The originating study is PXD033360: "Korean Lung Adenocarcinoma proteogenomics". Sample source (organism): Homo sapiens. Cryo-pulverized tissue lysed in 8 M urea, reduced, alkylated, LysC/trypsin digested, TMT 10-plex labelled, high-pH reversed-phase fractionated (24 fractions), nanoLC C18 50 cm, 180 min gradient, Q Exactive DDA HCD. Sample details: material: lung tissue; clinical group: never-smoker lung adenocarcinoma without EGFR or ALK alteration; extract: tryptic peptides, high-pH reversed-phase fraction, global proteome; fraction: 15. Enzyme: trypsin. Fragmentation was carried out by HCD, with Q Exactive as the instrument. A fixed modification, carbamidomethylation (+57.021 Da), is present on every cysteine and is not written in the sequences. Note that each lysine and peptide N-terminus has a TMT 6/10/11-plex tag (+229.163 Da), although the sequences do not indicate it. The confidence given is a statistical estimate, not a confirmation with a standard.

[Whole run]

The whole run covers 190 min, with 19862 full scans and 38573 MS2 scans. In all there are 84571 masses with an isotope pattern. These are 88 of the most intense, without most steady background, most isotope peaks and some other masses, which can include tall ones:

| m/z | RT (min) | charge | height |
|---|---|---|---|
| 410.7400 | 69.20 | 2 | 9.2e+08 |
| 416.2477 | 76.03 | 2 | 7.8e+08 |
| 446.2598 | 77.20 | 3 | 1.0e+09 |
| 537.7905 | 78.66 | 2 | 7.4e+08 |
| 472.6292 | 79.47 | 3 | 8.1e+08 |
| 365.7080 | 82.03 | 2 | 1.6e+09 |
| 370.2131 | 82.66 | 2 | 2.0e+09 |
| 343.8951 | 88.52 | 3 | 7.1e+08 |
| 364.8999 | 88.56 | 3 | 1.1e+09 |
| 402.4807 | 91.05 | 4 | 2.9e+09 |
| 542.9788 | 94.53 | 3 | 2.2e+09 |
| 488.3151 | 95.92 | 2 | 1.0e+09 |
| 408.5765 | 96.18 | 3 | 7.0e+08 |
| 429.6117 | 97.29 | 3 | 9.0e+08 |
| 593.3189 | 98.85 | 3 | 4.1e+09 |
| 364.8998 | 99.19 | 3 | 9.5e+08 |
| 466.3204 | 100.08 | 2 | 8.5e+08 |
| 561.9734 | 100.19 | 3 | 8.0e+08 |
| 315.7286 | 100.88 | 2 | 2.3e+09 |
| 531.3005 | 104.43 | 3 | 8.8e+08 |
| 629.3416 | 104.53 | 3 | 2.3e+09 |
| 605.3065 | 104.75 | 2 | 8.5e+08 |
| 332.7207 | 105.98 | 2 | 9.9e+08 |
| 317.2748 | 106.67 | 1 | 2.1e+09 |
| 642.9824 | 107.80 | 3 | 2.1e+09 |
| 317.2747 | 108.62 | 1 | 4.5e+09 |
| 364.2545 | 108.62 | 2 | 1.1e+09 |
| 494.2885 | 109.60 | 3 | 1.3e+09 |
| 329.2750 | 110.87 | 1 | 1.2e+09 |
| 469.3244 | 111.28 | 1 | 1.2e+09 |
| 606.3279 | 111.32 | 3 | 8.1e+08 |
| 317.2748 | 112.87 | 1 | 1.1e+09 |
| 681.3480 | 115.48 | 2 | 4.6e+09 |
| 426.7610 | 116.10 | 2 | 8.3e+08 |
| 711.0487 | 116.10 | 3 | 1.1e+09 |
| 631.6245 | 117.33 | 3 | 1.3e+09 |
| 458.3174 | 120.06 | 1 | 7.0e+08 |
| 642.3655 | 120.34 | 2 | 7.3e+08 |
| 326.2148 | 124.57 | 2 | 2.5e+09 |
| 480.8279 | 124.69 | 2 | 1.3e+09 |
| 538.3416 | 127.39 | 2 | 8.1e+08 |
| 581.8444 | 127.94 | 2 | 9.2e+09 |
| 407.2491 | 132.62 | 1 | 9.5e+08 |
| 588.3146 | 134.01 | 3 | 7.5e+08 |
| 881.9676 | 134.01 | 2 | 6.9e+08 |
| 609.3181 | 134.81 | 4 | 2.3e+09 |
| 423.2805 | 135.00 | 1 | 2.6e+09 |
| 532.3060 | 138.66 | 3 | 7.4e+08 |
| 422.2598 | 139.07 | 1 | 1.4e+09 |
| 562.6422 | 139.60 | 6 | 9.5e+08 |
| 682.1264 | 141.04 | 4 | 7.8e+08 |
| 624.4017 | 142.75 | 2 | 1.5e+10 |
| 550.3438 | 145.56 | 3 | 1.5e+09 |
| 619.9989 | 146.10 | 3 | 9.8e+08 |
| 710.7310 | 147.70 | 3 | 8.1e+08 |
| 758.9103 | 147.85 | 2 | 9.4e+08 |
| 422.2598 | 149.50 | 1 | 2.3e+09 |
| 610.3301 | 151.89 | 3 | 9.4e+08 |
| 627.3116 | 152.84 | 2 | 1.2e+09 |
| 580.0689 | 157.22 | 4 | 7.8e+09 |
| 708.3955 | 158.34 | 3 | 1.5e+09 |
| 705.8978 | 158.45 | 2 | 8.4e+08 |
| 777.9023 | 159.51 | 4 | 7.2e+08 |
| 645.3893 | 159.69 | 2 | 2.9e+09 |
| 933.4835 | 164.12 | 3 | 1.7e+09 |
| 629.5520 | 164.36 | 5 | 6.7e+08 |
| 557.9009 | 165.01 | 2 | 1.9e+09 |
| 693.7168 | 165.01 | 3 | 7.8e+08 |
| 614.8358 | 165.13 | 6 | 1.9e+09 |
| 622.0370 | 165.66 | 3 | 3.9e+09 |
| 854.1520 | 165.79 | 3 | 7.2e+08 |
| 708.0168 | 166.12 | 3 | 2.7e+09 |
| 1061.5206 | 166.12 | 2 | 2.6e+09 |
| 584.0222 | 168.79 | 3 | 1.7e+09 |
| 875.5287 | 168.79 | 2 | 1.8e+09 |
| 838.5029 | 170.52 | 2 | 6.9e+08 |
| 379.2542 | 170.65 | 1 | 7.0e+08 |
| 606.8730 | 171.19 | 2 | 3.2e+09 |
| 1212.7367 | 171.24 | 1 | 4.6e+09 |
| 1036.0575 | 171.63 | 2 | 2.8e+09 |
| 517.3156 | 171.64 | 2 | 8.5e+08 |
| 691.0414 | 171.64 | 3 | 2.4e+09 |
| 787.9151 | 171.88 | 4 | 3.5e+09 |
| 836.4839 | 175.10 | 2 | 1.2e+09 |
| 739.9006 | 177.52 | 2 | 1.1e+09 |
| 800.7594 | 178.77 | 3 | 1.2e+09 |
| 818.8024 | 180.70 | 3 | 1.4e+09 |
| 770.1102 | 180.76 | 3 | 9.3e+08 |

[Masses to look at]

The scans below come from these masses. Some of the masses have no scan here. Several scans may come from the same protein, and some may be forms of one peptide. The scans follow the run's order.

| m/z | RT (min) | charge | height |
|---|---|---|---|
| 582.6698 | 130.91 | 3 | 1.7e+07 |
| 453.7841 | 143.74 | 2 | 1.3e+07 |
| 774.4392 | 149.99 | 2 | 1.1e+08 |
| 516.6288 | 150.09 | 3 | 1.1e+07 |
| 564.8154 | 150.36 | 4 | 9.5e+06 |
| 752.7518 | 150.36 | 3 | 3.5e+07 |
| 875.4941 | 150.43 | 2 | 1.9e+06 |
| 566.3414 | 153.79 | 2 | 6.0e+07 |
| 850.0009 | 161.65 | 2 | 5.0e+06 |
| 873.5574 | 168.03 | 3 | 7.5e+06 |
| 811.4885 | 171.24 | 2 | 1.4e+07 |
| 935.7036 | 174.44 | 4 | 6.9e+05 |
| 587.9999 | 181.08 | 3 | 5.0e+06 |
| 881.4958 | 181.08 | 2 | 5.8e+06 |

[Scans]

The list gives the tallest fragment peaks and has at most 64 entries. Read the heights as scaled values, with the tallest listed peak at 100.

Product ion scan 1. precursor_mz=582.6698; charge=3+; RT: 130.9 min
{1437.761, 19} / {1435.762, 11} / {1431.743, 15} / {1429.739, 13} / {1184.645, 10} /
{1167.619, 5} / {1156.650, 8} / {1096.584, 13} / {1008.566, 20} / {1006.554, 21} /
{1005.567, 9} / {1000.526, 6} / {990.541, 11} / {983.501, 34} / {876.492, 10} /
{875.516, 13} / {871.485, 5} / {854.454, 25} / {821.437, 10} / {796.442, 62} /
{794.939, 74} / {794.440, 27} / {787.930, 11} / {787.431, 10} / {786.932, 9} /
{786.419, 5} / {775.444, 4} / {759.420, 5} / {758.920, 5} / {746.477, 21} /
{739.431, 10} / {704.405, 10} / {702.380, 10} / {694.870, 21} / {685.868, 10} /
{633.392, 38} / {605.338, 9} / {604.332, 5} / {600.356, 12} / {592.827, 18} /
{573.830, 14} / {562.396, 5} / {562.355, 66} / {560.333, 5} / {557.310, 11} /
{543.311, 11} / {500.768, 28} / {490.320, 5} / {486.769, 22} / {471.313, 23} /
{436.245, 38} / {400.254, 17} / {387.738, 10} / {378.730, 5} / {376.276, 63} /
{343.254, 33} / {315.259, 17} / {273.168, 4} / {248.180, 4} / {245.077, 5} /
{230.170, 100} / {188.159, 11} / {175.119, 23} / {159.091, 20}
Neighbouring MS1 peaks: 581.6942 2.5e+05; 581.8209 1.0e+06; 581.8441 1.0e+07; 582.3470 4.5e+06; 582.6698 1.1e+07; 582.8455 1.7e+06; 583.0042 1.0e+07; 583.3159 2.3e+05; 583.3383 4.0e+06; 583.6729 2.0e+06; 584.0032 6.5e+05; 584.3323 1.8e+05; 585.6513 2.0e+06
Peaks accounted for: 376.276: y1, 562.355: y2, 633.392: y3, 746.477: y4, 875.516: y5, 990.541: y6, 573.830: y7²⁺, 702.380: y9²⁺, 343.254: b1, 471.313: b2, 600.356: b3, 378.730: b4²⁺, 871.485: b5, 436.245: b5²⁺, 1000.526: b6, 500.768: b6²⁺, 557.310: b7²⁺, 1184.645: b8, 592.827: b8²⁺, 685.868: b9²⁺, 273.168: y2-NH3²⁺, 486.769: y6-H2O²⁺, 739.431: b4-NH3, 854.454: b5-NH3, 983.501: b6-NH3, 1096.584: b7-NH3, 1167.619: b8-NH3, 315.259: a1, 1156.650: a8, 245.077: int. DE, 159.091: imm(W), 230.170: intact tag
Top hit: IQERDELAWK
Confidence: 99%
From: Alpha-2-macroglobulin receptor-associated protein (LRPAP1, P30533)

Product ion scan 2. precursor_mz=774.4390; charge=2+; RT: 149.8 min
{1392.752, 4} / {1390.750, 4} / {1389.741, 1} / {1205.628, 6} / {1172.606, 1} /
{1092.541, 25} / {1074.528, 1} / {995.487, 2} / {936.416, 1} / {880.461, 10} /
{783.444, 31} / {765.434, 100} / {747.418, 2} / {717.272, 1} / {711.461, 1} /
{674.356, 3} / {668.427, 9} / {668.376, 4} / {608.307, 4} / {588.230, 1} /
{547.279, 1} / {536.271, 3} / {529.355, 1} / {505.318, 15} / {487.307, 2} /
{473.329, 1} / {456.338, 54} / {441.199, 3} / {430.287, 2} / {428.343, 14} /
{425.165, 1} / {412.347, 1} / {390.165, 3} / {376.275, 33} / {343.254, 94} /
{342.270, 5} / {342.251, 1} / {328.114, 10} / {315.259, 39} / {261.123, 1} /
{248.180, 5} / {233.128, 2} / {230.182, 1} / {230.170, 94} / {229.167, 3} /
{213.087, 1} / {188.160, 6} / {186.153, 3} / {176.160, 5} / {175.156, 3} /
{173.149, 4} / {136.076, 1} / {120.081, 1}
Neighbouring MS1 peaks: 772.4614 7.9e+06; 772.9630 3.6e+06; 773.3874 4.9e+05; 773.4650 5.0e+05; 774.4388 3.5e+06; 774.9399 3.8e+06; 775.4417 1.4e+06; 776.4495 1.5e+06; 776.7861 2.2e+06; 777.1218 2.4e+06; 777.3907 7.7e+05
Peaks accounted for: 376.275: y1, 505.318: y2, 668.376: y3, 765.434: y4, 880.461: y5, 995.487: y6, 1092.541: y7, 1205.628: y8, 343.254: b1, 456.338: b2, 783.444: b5, 1172.606: b8, 487.307: y2-H2O, 747.418: y4-H2O, 1074.528: y7-H2O, 315.259: a1, 428.343: a2, 213.087: int. PD, 233.128: int. PY-CO, 261.123: int. PY, 328.114: int. PDD, 390.165: int. PYE, 425.165: int. PDDP, 441.199: int. LPDD, 588.230: int. PDDPY, 717.272: int. PDDPYE, 136.076: imm(Y), 230.170: intact tag
Top hit: LLPDDPYEK
Confidence: 99%
From: Glutathione S-transferase omega-1 (GSTO1, P78417)

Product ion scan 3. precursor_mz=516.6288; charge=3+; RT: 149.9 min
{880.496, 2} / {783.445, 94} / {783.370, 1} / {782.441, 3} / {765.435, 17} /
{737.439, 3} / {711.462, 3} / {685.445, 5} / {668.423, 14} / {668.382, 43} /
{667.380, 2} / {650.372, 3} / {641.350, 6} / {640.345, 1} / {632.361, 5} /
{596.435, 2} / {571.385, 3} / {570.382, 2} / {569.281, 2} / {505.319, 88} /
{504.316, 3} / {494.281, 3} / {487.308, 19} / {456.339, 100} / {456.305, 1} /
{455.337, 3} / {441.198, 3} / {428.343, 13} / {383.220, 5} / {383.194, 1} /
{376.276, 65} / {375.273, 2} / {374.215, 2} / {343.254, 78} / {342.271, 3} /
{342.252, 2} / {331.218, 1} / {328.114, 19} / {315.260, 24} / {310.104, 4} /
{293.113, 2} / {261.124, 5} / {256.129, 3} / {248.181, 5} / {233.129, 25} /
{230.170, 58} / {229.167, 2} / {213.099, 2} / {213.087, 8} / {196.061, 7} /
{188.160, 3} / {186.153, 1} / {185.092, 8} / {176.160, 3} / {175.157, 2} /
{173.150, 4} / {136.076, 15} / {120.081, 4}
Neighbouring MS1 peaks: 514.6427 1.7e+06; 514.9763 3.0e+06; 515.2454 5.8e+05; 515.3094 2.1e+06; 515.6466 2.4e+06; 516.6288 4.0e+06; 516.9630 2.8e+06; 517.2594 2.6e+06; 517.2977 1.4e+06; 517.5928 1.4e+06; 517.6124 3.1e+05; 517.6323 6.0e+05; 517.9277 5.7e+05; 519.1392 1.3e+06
The same neutral mass as scan 2, at another charge and at about the same time. The peaks in common include that scan's b1, b2, b5, y1, y2, y3 and y4.
Peaks accounted for: 376.276: y1, 505.319: y2, 668.382: y3, 765.435: y4, 383.220: y4²⁺, 343.254: b1, 456.339: b2, 668.423: b4, 783.445: b5, 880.496: b6, 487.308: y2-H2O, 650.372: y3-H2O, 374.215: y4-H2O²⁺, 315.260: a1, 428.343: a2, 185.092: int. PD-CO, 213.087: int. PD, 233.129: int. PY-CO, 261.124: int. PY, 293.113: int. YE, 328.114: int. PDD, 441.198: int. LPDD, 136.076: imm(Y), 230.170: intact tag
Top hit: LLPDDPYEK
Confidence: 99%
From: Glutathione S-transferase omega-1 (GSTO1, P78417)

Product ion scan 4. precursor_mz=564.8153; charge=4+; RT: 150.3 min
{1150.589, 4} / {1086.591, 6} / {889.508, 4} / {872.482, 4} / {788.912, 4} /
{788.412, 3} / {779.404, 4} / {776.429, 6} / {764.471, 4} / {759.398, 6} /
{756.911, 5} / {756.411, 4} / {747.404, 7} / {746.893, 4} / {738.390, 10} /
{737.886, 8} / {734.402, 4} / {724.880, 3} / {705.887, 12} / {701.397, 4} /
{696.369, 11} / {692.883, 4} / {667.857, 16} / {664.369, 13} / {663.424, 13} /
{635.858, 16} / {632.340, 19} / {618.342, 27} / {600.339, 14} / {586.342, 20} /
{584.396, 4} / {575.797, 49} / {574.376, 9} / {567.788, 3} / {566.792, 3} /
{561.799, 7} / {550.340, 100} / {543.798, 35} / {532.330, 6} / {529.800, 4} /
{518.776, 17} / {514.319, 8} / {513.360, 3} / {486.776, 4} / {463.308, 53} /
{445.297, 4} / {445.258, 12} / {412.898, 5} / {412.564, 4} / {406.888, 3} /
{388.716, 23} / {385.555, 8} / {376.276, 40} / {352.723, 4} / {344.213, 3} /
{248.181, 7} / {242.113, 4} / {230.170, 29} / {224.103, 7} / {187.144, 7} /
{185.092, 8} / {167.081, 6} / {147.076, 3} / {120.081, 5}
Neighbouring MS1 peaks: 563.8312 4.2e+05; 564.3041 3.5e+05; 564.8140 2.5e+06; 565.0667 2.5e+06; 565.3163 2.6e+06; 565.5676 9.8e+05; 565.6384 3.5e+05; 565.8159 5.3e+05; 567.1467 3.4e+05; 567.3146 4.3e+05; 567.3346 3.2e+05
Peaks accounted for: 376.276: y1, 463.308: y2, 550.340: y3, 663.424: y4, 764.471: y5, 776.429: b4, 388.716: b4²⁺, 889.508: b5, 445.258: b5²⁺, 518.776: b6²⁺, 1150.589: b7, 575.797: b7²⁺, 632.340: b8²⁺, 667.857: b9²⁺, 696.369: b10²⁺, 746.893: b11²⁺, 445.297: y2-H2O, 532.330: y3-H2O, 759.398: b4-NH3, 872.482: b5-NH3, 1086.591: b7-CH4SO, 566.792: b7-H2O²⁺, 737.886: b11-H2O²⁺, 788.412: b12-H2O²⁺, 120.081: imm(F), 230.170: intact tag, 738.390: b11-H2O²⁺+i, 788.912: b12-H2O²⁺+i
Top hit: FRQDLM(ox)NIAGTTLSSK
Confidence: 99%
From: T-complex protein 1 subunit beta (CCT2, P78371)

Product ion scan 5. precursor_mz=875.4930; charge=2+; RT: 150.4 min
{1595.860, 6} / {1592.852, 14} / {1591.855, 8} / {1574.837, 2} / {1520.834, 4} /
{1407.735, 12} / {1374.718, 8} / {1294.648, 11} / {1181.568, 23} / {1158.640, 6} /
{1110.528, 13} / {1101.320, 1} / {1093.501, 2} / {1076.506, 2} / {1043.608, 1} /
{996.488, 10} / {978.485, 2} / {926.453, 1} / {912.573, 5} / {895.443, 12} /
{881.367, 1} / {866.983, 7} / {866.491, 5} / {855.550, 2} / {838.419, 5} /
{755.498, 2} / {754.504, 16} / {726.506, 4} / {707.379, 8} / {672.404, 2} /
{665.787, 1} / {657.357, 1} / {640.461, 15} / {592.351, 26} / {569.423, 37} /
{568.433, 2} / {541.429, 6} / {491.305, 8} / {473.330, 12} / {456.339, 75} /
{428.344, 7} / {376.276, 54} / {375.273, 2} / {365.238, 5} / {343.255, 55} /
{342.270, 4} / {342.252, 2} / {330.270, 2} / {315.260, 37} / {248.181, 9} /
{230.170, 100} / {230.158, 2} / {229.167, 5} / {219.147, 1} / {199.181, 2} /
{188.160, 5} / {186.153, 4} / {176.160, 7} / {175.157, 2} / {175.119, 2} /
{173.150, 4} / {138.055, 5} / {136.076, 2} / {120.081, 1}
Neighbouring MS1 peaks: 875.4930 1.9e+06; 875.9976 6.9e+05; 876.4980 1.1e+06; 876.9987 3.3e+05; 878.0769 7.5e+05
Peaks accounted for: 376.276: y1, 491.305: y2, 592.351: y3, 707.379: y4, 838.419: y5, 895.443: y6, 996.488: y7, 1110.528: y8, 1181.568: y9, 1294.648: y10, 1407.735: y11, 343.255: b1, 456.339: b2, 569.423: b3, 640.461: b4, 754.504: b5, 855.550: b6, 912.573: b7, 1043.608: b8, 1158.640: b9, 1374.718: b11, 978.485: y7-H2O, 1093.501: y8-NH3, 315.260: a1, 428.344: a2, 541.429: a3, 726.506: a5, 866.491: parent-H2O²⁺, 866.983: parent-NH3²⁺, 230.170: intact tag
Top hit: ILIANTGMDTDK
Confidence: 99%
From: T-complex protein 1 subunit beta (CCT2, P78371)

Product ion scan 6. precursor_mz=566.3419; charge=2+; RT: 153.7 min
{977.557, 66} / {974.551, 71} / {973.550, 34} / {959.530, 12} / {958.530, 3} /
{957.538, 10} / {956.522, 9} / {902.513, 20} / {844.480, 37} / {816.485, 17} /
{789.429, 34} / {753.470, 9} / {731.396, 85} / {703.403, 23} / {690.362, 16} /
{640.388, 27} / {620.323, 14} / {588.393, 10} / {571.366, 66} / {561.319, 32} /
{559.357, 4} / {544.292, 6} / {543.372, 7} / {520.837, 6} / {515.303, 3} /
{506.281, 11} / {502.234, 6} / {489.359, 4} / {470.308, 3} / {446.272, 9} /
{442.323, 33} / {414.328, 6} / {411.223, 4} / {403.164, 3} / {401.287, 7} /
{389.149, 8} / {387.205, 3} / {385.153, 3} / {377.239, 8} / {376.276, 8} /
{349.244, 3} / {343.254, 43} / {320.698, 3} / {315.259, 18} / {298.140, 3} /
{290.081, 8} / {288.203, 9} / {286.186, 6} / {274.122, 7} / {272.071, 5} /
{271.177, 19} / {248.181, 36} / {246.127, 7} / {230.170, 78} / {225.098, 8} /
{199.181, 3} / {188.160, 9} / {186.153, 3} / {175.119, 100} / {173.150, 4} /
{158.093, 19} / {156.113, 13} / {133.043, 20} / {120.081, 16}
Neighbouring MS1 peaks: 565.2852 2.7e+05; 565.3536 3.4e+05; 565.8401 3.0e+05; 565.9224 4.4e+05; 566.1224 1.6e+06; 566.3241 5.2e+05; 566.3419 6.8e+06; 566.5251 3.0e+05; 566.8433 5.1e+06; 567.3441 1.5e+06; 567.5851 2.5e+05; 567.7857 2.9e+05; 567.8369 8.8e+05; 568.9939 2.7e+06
Peaks accounted for: 175.119: y1, 288.203: y2, 401.287: y3, 561.319: y4, 690.362: y5, 789.429: y6, 343.254: b1, 442.323: b2, 571.366: b3, 731.396: b4, 844.480: b5, 158.093: y1-NH3, 271.177: y2-NH3, 544.292: y4-NH3, 315.259: a1, 414.328: a2, 543.372: a3, 703.403: a4, 816.485: a5, 246.127: int. CL-CO, 272.071: int. EC-H2O, 274.122: int. CL, 290.081: int. EC, 385.153: int. ECL-H2O, 387.205: int. CLL, 389.149: int. VEC, 403.164: int. ECL, 502.234: int. VECL, 133.043: imm(C(cam)), 230.170: intact tag
Top hit: LVECLLR
Confidence: 99%
From: Antiviral innate immune response receptor RIG-I (RIGI, O95786)

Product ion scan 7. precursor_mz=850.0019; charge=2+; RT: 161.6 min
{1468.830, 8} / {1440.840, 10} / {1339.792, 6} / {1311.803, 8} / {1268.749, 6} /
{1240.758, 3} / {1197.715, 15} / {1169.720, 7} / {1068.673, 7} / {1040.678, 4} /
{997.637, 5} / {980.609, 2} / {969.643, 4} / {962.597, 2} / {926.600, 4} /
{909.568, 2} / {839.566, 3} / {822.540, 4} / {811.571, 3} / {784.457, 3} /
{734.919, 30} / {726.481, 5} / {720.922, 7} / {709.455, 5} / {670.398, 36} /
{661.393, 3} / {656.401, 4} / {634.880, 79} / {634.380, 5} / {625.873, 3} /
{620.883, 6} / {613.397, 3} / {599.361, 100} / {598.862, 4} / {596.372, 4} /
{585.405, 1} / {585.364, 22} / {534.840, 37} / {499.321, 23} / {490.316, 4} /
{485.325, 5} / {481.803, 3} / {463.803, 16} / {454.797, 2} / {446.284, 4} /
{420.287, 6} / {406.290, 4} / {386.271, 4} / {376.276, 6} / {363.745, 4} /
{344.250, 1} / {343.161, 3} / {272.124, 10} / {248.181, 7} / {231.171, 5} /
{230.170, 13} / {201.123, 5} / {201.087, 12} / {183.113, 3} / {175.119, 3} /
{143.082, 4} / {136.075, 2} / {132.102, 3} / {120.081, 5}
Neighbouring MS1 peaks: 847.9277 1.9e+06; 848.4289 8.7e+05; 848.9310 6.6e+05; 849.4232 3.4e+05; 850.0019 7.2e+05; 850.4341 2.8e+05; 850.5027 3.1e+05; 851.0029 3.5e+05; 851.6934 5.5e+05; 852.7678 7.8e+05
Peaks accounted for: 132.102: y1, 231.171: y2, 386.271: b1, 613.397: b3, 726.481: b4, 839.566: b5, 926.600: b6, 997.637: b7, 499.321: b7²⁺, 1068.673: b8, 534.840: b8²⁺, 1197.715: b9, 599.361: b9²⁺, 1268.749: b10, 634.880: b10²⁺, 1339.792: b11, 670.398: b11²⁺, 1468.830: b12, 734.919: b12²⁺, 784.457: b13²⁺, 596.372: b3-NH3, 709.455: b4-NH3, 822.540: b5-NH3, 909.568: b6-NH3, 980.609: b7-NH3, 490.316: b7-H2O²⁺, 625.873: b10-H2O²⁺, 661.393: b11-H2O²⁺, 585.405: a3, 811.571: a5, 969.643: a7, 1040.678: a8, 1169.720: a9, 1240.758: a10, 1311.803: a11, 1440.840: a12, 143.082: int. AA, 183.113: int. LS-H2O, 201.087: int. AE, 201.123: int. LS, 272.124: int. AAE, 343.161: int. AAEA, 230.170: intact tag
Top hit: RQVLLSAAEAAEVI
Confidence: 99%
From: T-complex protein 1 subunit beta (CCT2, P78371)

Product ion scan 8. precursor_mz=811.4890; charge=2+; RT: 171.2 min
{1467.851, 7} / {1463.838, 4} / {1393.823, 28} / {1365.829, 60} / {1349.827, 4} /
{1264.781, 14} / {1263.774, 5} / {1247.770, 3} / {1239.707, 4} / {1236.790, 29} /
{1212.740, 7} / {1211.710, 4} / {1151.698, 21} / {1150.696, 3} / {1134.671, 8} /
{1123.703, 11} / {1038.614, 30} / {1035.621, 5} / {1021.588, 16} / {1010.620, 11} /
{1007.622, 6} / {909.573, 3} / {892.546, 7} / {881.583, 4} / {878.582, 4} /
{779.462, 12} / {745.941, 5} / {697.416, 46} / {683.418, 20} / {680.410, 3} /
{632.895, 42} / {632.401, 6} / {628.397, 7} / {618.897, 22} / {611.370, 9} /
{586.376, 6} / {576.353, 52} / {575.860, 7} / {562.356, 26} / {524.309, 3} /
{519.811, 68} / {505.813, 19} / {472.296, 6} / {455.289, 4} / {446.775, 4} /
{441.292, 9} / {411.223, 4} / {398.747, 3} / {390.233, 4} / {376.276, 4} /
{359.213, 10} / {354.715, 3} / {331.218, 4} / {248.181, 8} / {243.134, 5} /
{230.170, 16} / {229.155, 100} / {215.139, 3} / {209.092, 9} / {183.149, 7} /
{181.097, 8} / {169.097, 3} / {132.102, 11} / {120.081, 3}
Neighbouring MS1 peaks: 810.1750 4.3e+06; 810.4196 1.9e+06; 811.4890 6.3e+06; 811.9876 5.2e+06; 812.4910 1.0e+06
Peaks accounted for: 132.102: y1, 229.155: y2, 1263.774: y11, 359.213: b1, 472.296: b2, 628.397: b3, 909.573: b6, 455.289: b6²⁺, 1038.614: b7, 519.811: b7²⁺, 1151.698: b8, 576.353: b8²⁺, 1264.781: b9, 632.895: b9²⁺, 1393.823: b10, 697.416: b10²⁺, 745.941: b11²⁺, 611.370: b3-NH3, 779.462: b5-NH3, 892.546: b6-NH3, 446.775: b6-NH3²⁺, 1021.588: b7-NH3, 1134.671: b8-NH3, 331.218: a1, 881.583: a6, 1010.620: a7, 1123.703: a8, 1236.790: a9, 1365.829: a10, 169.097: int. PA, 215.139: int. LE-CO, 243.134: int. LE, 411.223: int. PALE, 524.309: int. PALEL, 230.170: intact tag
Top hit: EIRPALELLEPI
Confidence: 99%
From: Rab GDP dissociation inhibitor beta (GDI2, P50395)

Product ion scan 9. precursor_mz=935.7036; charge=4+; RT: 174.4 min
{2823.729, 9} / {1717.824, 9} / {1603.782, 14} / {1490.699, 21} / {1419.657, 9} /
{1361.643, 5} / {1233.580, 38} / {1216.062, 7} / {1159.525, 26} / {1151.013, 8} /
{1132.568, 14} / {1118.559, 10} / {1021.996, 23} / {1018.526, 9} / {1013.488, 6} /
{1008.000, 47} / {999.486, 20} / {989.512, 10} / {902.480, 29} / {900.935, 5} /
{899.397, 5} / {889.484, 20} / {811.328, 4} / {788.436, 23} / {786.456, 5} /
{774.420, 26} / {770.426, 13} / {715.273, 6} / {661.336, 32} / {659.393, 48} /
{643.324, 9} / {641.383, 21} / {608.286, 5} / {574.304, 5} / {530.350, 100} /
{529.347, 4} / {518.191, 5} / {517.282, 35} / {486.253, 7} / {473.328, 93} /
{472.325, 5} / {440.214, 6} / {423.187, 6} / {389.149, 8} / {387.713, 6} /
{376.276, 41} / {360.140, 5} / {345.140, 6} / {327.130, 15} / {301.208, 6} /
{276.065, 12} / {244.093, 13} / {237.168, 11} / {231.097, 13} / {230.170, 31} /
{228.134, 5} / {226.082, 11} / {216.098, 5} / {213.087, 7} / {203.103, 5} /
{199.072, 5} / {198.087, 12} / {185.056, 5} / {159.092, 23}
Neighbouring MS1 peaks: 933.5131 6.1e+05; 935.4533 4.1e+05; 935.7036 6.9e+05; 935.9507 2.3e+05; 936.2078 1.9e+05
Peaks accounted for: 376.276: y1, 473.328: y2, 237.168: y2²⁺, 530.350: y3, 659.393: y4, 788.436: y5, 889.484: y6, 1018.526: y7, 1132.568: y8, 301.208: b1, 517.282: b3, 574.304: b4, 661.336: b5, 774.420: b6, 902.480: b7, 989.512: b8, 1118.559: b9, 1233.580: b10, 1419.657: b11, 1490.699: b12, 1603.782: b13, 1717.824: b14, 641.383: y4-H2O, 770.426: y5-H2O, 643.324: b5-H2O, 198.087: int. QS-H2O, 203.103: int. ET-CO, 213.087: int. ET-H2O, 216.098: int. QS, 226.082: int. NE-H2O, 228.134: int. LN, 231.097: int. ET, 244.093: int. NE, 276.065: int. CD, 327.130: int. QSE-H2O, 345.140: int. QSE, 360.140: int. ETE, 389.149: int. ICD, 518.191: int. SEDW, 159.092: imm(W), 230.170: intact tag
Top hit: ATDGSLQSEDWALNM(ox)EICDIINETEEGPK
Confidence: 90%
From: Target of Myb1 membrane trafficking protein (TOM1, O60784)

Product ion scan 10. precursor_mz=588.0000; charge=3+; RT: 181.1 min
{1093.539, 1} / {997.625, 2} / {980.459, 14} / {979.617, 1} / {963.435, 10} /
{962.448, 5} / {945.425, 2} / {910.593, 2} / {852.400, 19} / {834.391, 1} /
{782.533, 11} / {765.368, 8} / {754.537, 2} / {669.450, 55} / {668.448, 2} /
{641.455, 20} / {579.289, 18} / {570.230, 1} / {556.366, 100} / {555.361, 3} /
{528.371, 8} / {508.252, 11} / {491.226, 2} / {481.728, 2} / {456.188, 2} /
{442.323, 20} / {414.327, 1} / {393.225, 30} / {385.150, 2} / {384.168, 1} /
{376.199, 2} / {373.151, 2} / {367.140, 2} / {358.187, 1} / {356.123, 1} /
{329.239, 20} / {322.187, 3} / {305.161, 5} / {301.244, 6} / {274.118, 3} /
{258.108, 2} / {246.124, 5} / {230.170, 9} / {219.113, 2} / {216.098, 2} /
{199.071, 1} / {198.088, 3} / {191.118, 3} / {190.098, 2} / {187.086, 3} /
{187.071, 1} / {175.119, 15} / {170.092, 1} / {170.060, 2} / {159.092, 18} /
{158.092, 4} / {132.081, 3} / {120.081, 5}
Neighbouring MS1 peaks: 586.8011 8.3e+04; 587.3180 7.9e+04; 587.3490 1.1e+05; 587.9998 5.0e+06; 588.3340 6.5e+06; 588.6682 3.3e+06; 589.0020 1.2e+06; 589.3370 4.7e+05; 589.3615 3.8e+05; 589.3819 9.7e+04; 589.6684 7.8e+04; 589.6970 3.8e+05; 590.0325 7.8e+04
Peaks accounted for: 175.119: y1, 322.187: y2, 393.225: y3, 508.252: y4, 579.289: y5, 765.368: y6, 852.400: y7, 980.459: y8, 1093.539: y9, 329.239: b1, 442.323: b2, 556.366: b3, 669.450: b4, 782.533: b5, 910.593: b6, 997.625: b7, 158.092: y1-NH3, 305.161: y2-NH3, 376.199: y3-NH3, 491.226: y4-NH3, 834.391: y7-H2O, 962.448: y8-H2O, 963.435: y8-NH3, 481.728: y8-H2O²⁺, 979.617: b7-H2O, 301.244: a1, 414.327: a2, 528.371: a3, 641.455: a4, 754.537: a5, 187.071: int. AD, 191.118: int. AF-CO, 198.088: int. QS-H2O, 216.098: int. QS, 219.113: int. AF, 246.124: int. SW-CO, 258.108: int. ADA, 274.118: int. SW, 373.151: int. WAD, 120.081: imm(F), 159.092: imm(W), 230.170: intact tag
Top hit: VLNLIQSWADAFR
Confidence: 99%
From: Target of Myb1 membrane trafficking protein (TOM1, O60784)

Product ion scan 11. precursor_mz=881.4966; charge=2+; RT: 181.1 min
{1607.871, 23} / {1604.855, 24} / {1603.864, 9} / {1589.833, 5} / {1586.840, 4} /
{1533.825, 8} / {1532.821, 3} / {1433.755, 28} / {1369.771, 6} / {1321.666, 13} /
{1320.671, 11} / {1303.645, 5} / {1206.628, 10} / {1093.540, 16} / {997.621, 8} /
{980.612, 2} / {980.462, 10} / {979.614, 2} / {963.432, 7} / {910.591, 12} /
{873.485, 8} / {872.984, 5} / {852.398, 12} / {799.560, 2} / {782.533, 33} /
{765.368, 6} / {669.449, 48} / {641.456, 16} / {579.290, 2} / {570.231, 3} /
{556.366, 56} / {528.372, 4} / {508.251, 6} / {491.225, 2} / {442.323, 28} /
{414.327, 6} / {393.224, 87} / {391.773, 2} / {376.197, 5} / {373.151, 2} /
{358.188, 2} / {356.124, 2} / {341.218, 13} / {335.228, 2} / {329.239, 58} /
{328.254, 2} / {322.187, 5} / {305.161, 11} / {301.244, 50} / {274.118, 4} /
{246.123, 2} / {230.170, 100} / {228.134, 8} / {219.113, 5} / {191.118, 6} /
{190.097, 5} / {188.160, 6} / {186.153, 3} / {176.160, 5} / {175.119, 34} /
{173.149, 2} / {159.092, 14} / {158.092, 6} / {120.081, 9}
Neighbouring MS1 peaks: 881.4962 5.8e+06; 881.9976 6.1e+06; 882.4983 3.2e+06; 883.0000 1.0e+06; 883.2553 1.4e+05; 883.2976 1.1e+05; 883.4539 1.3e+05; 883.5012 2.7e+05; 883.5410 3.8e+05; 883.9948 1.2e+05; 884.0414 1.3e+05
The same neutral mass as scan 10, at another charge and at about the same time. The peaks in common include that scan's y2, y3, y4, y5, y6, y7, y8 and y9.
Peaks accounted for: 175.119: y1, 322.187: y2, 393.224: y3, 508.251: y4, 579.290: y5, 765.368: y6, 852.398: y7, 980.462: y8, 1093.540: y9, 1206.628: y10, 1320.671: y11, 1433.755: y12, 329.239: b1, 442.323: b2, 556.366: b3, 669.449: b4, 782.533: b5, 910.591: b6, 997.621: b7, 1369.771: b10, 158.092: y1-NH3, 305.161: y2-NH3, 376.197: y3-NH3, 491.225: y4-NH3, 963.432: y8-NH3, 1303.645: y11-NH3, 979.614: b7-H2O, 301.244: a1, 414.327: a2, 528.372: a3, 641.456: a4, 872.984: parent-NH3²⁺, 191.118: int. AF-CO, 219.113: int. AF, 228.134: int. LN, 246.123: int. SW-CO, 274.118: int. SW, 341.218: int. LNL, 373.151: int. WAD, 120.081: imm(F), 159.092: imm(W), 230.170: intact tag, 873.485: parent-NH3²⁺+i, 980.612: b7-H2O+i, 1321.666: y11+i
Top hit: VLNLIQSWADAFR
Confidence: 99%
From: Target of Myb1 membrane trafficking protein (TOM1, O60784)

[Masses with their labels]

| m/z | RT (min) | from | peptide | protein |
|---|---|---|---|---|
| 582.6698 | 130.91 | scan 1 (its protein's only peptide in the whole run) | IQERDELAWK | LRPAP1 (rests on one peptide) |
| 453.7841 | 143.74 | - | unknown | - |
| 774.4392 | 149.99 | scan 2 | LLPDDPYEK | GSTO1 |
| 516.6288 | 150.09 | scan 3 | LLPDDPYEK | GSTO1 |
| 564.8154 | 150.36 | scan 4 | FRQDLM(ox)NIAGTTLSSK | CCT2 |
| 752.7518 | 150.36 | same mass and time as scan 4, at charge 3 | FRQDLM(ox)NIAGTTLSSK | CCT2 |
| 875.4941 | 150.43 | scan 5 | ILIANTGMDTDK | CCT2 |
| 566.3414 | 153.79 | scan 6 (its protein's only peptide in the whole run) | LVECLLR | RIGI (rests on one peptide) |
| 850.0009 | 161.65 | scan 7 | RQVLLSAAEAAEVI | CCT2 |
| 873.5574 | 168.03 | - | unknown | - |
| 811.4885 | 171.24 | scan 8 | EIRPALELLEPI | GDI2 |
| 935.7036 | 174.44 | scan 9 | ATDGSLQSEDWALNM(ox)EICDIINETEEGPK | TOM1 |
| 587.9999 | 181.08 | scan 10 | VLNLIQSWADAFR | TOM1 |
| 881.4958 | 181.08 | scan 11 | VLNLIQSWADAFR | TOM1 |

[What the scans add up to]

- Scans 4, 5 and 7: 3 peptides of T-complex protein 1 subunit beta (CCT2, P78371). These scans cover residues 155-170, 237-248 and 501-514 of its 535 residues.
- Scans 9, 10 and 11: 2 peptides of Target of Myb1 membrane trafficking protein (TOM1, O60784). These scans cover residues 20-48 and 117-129 of its 492 residues.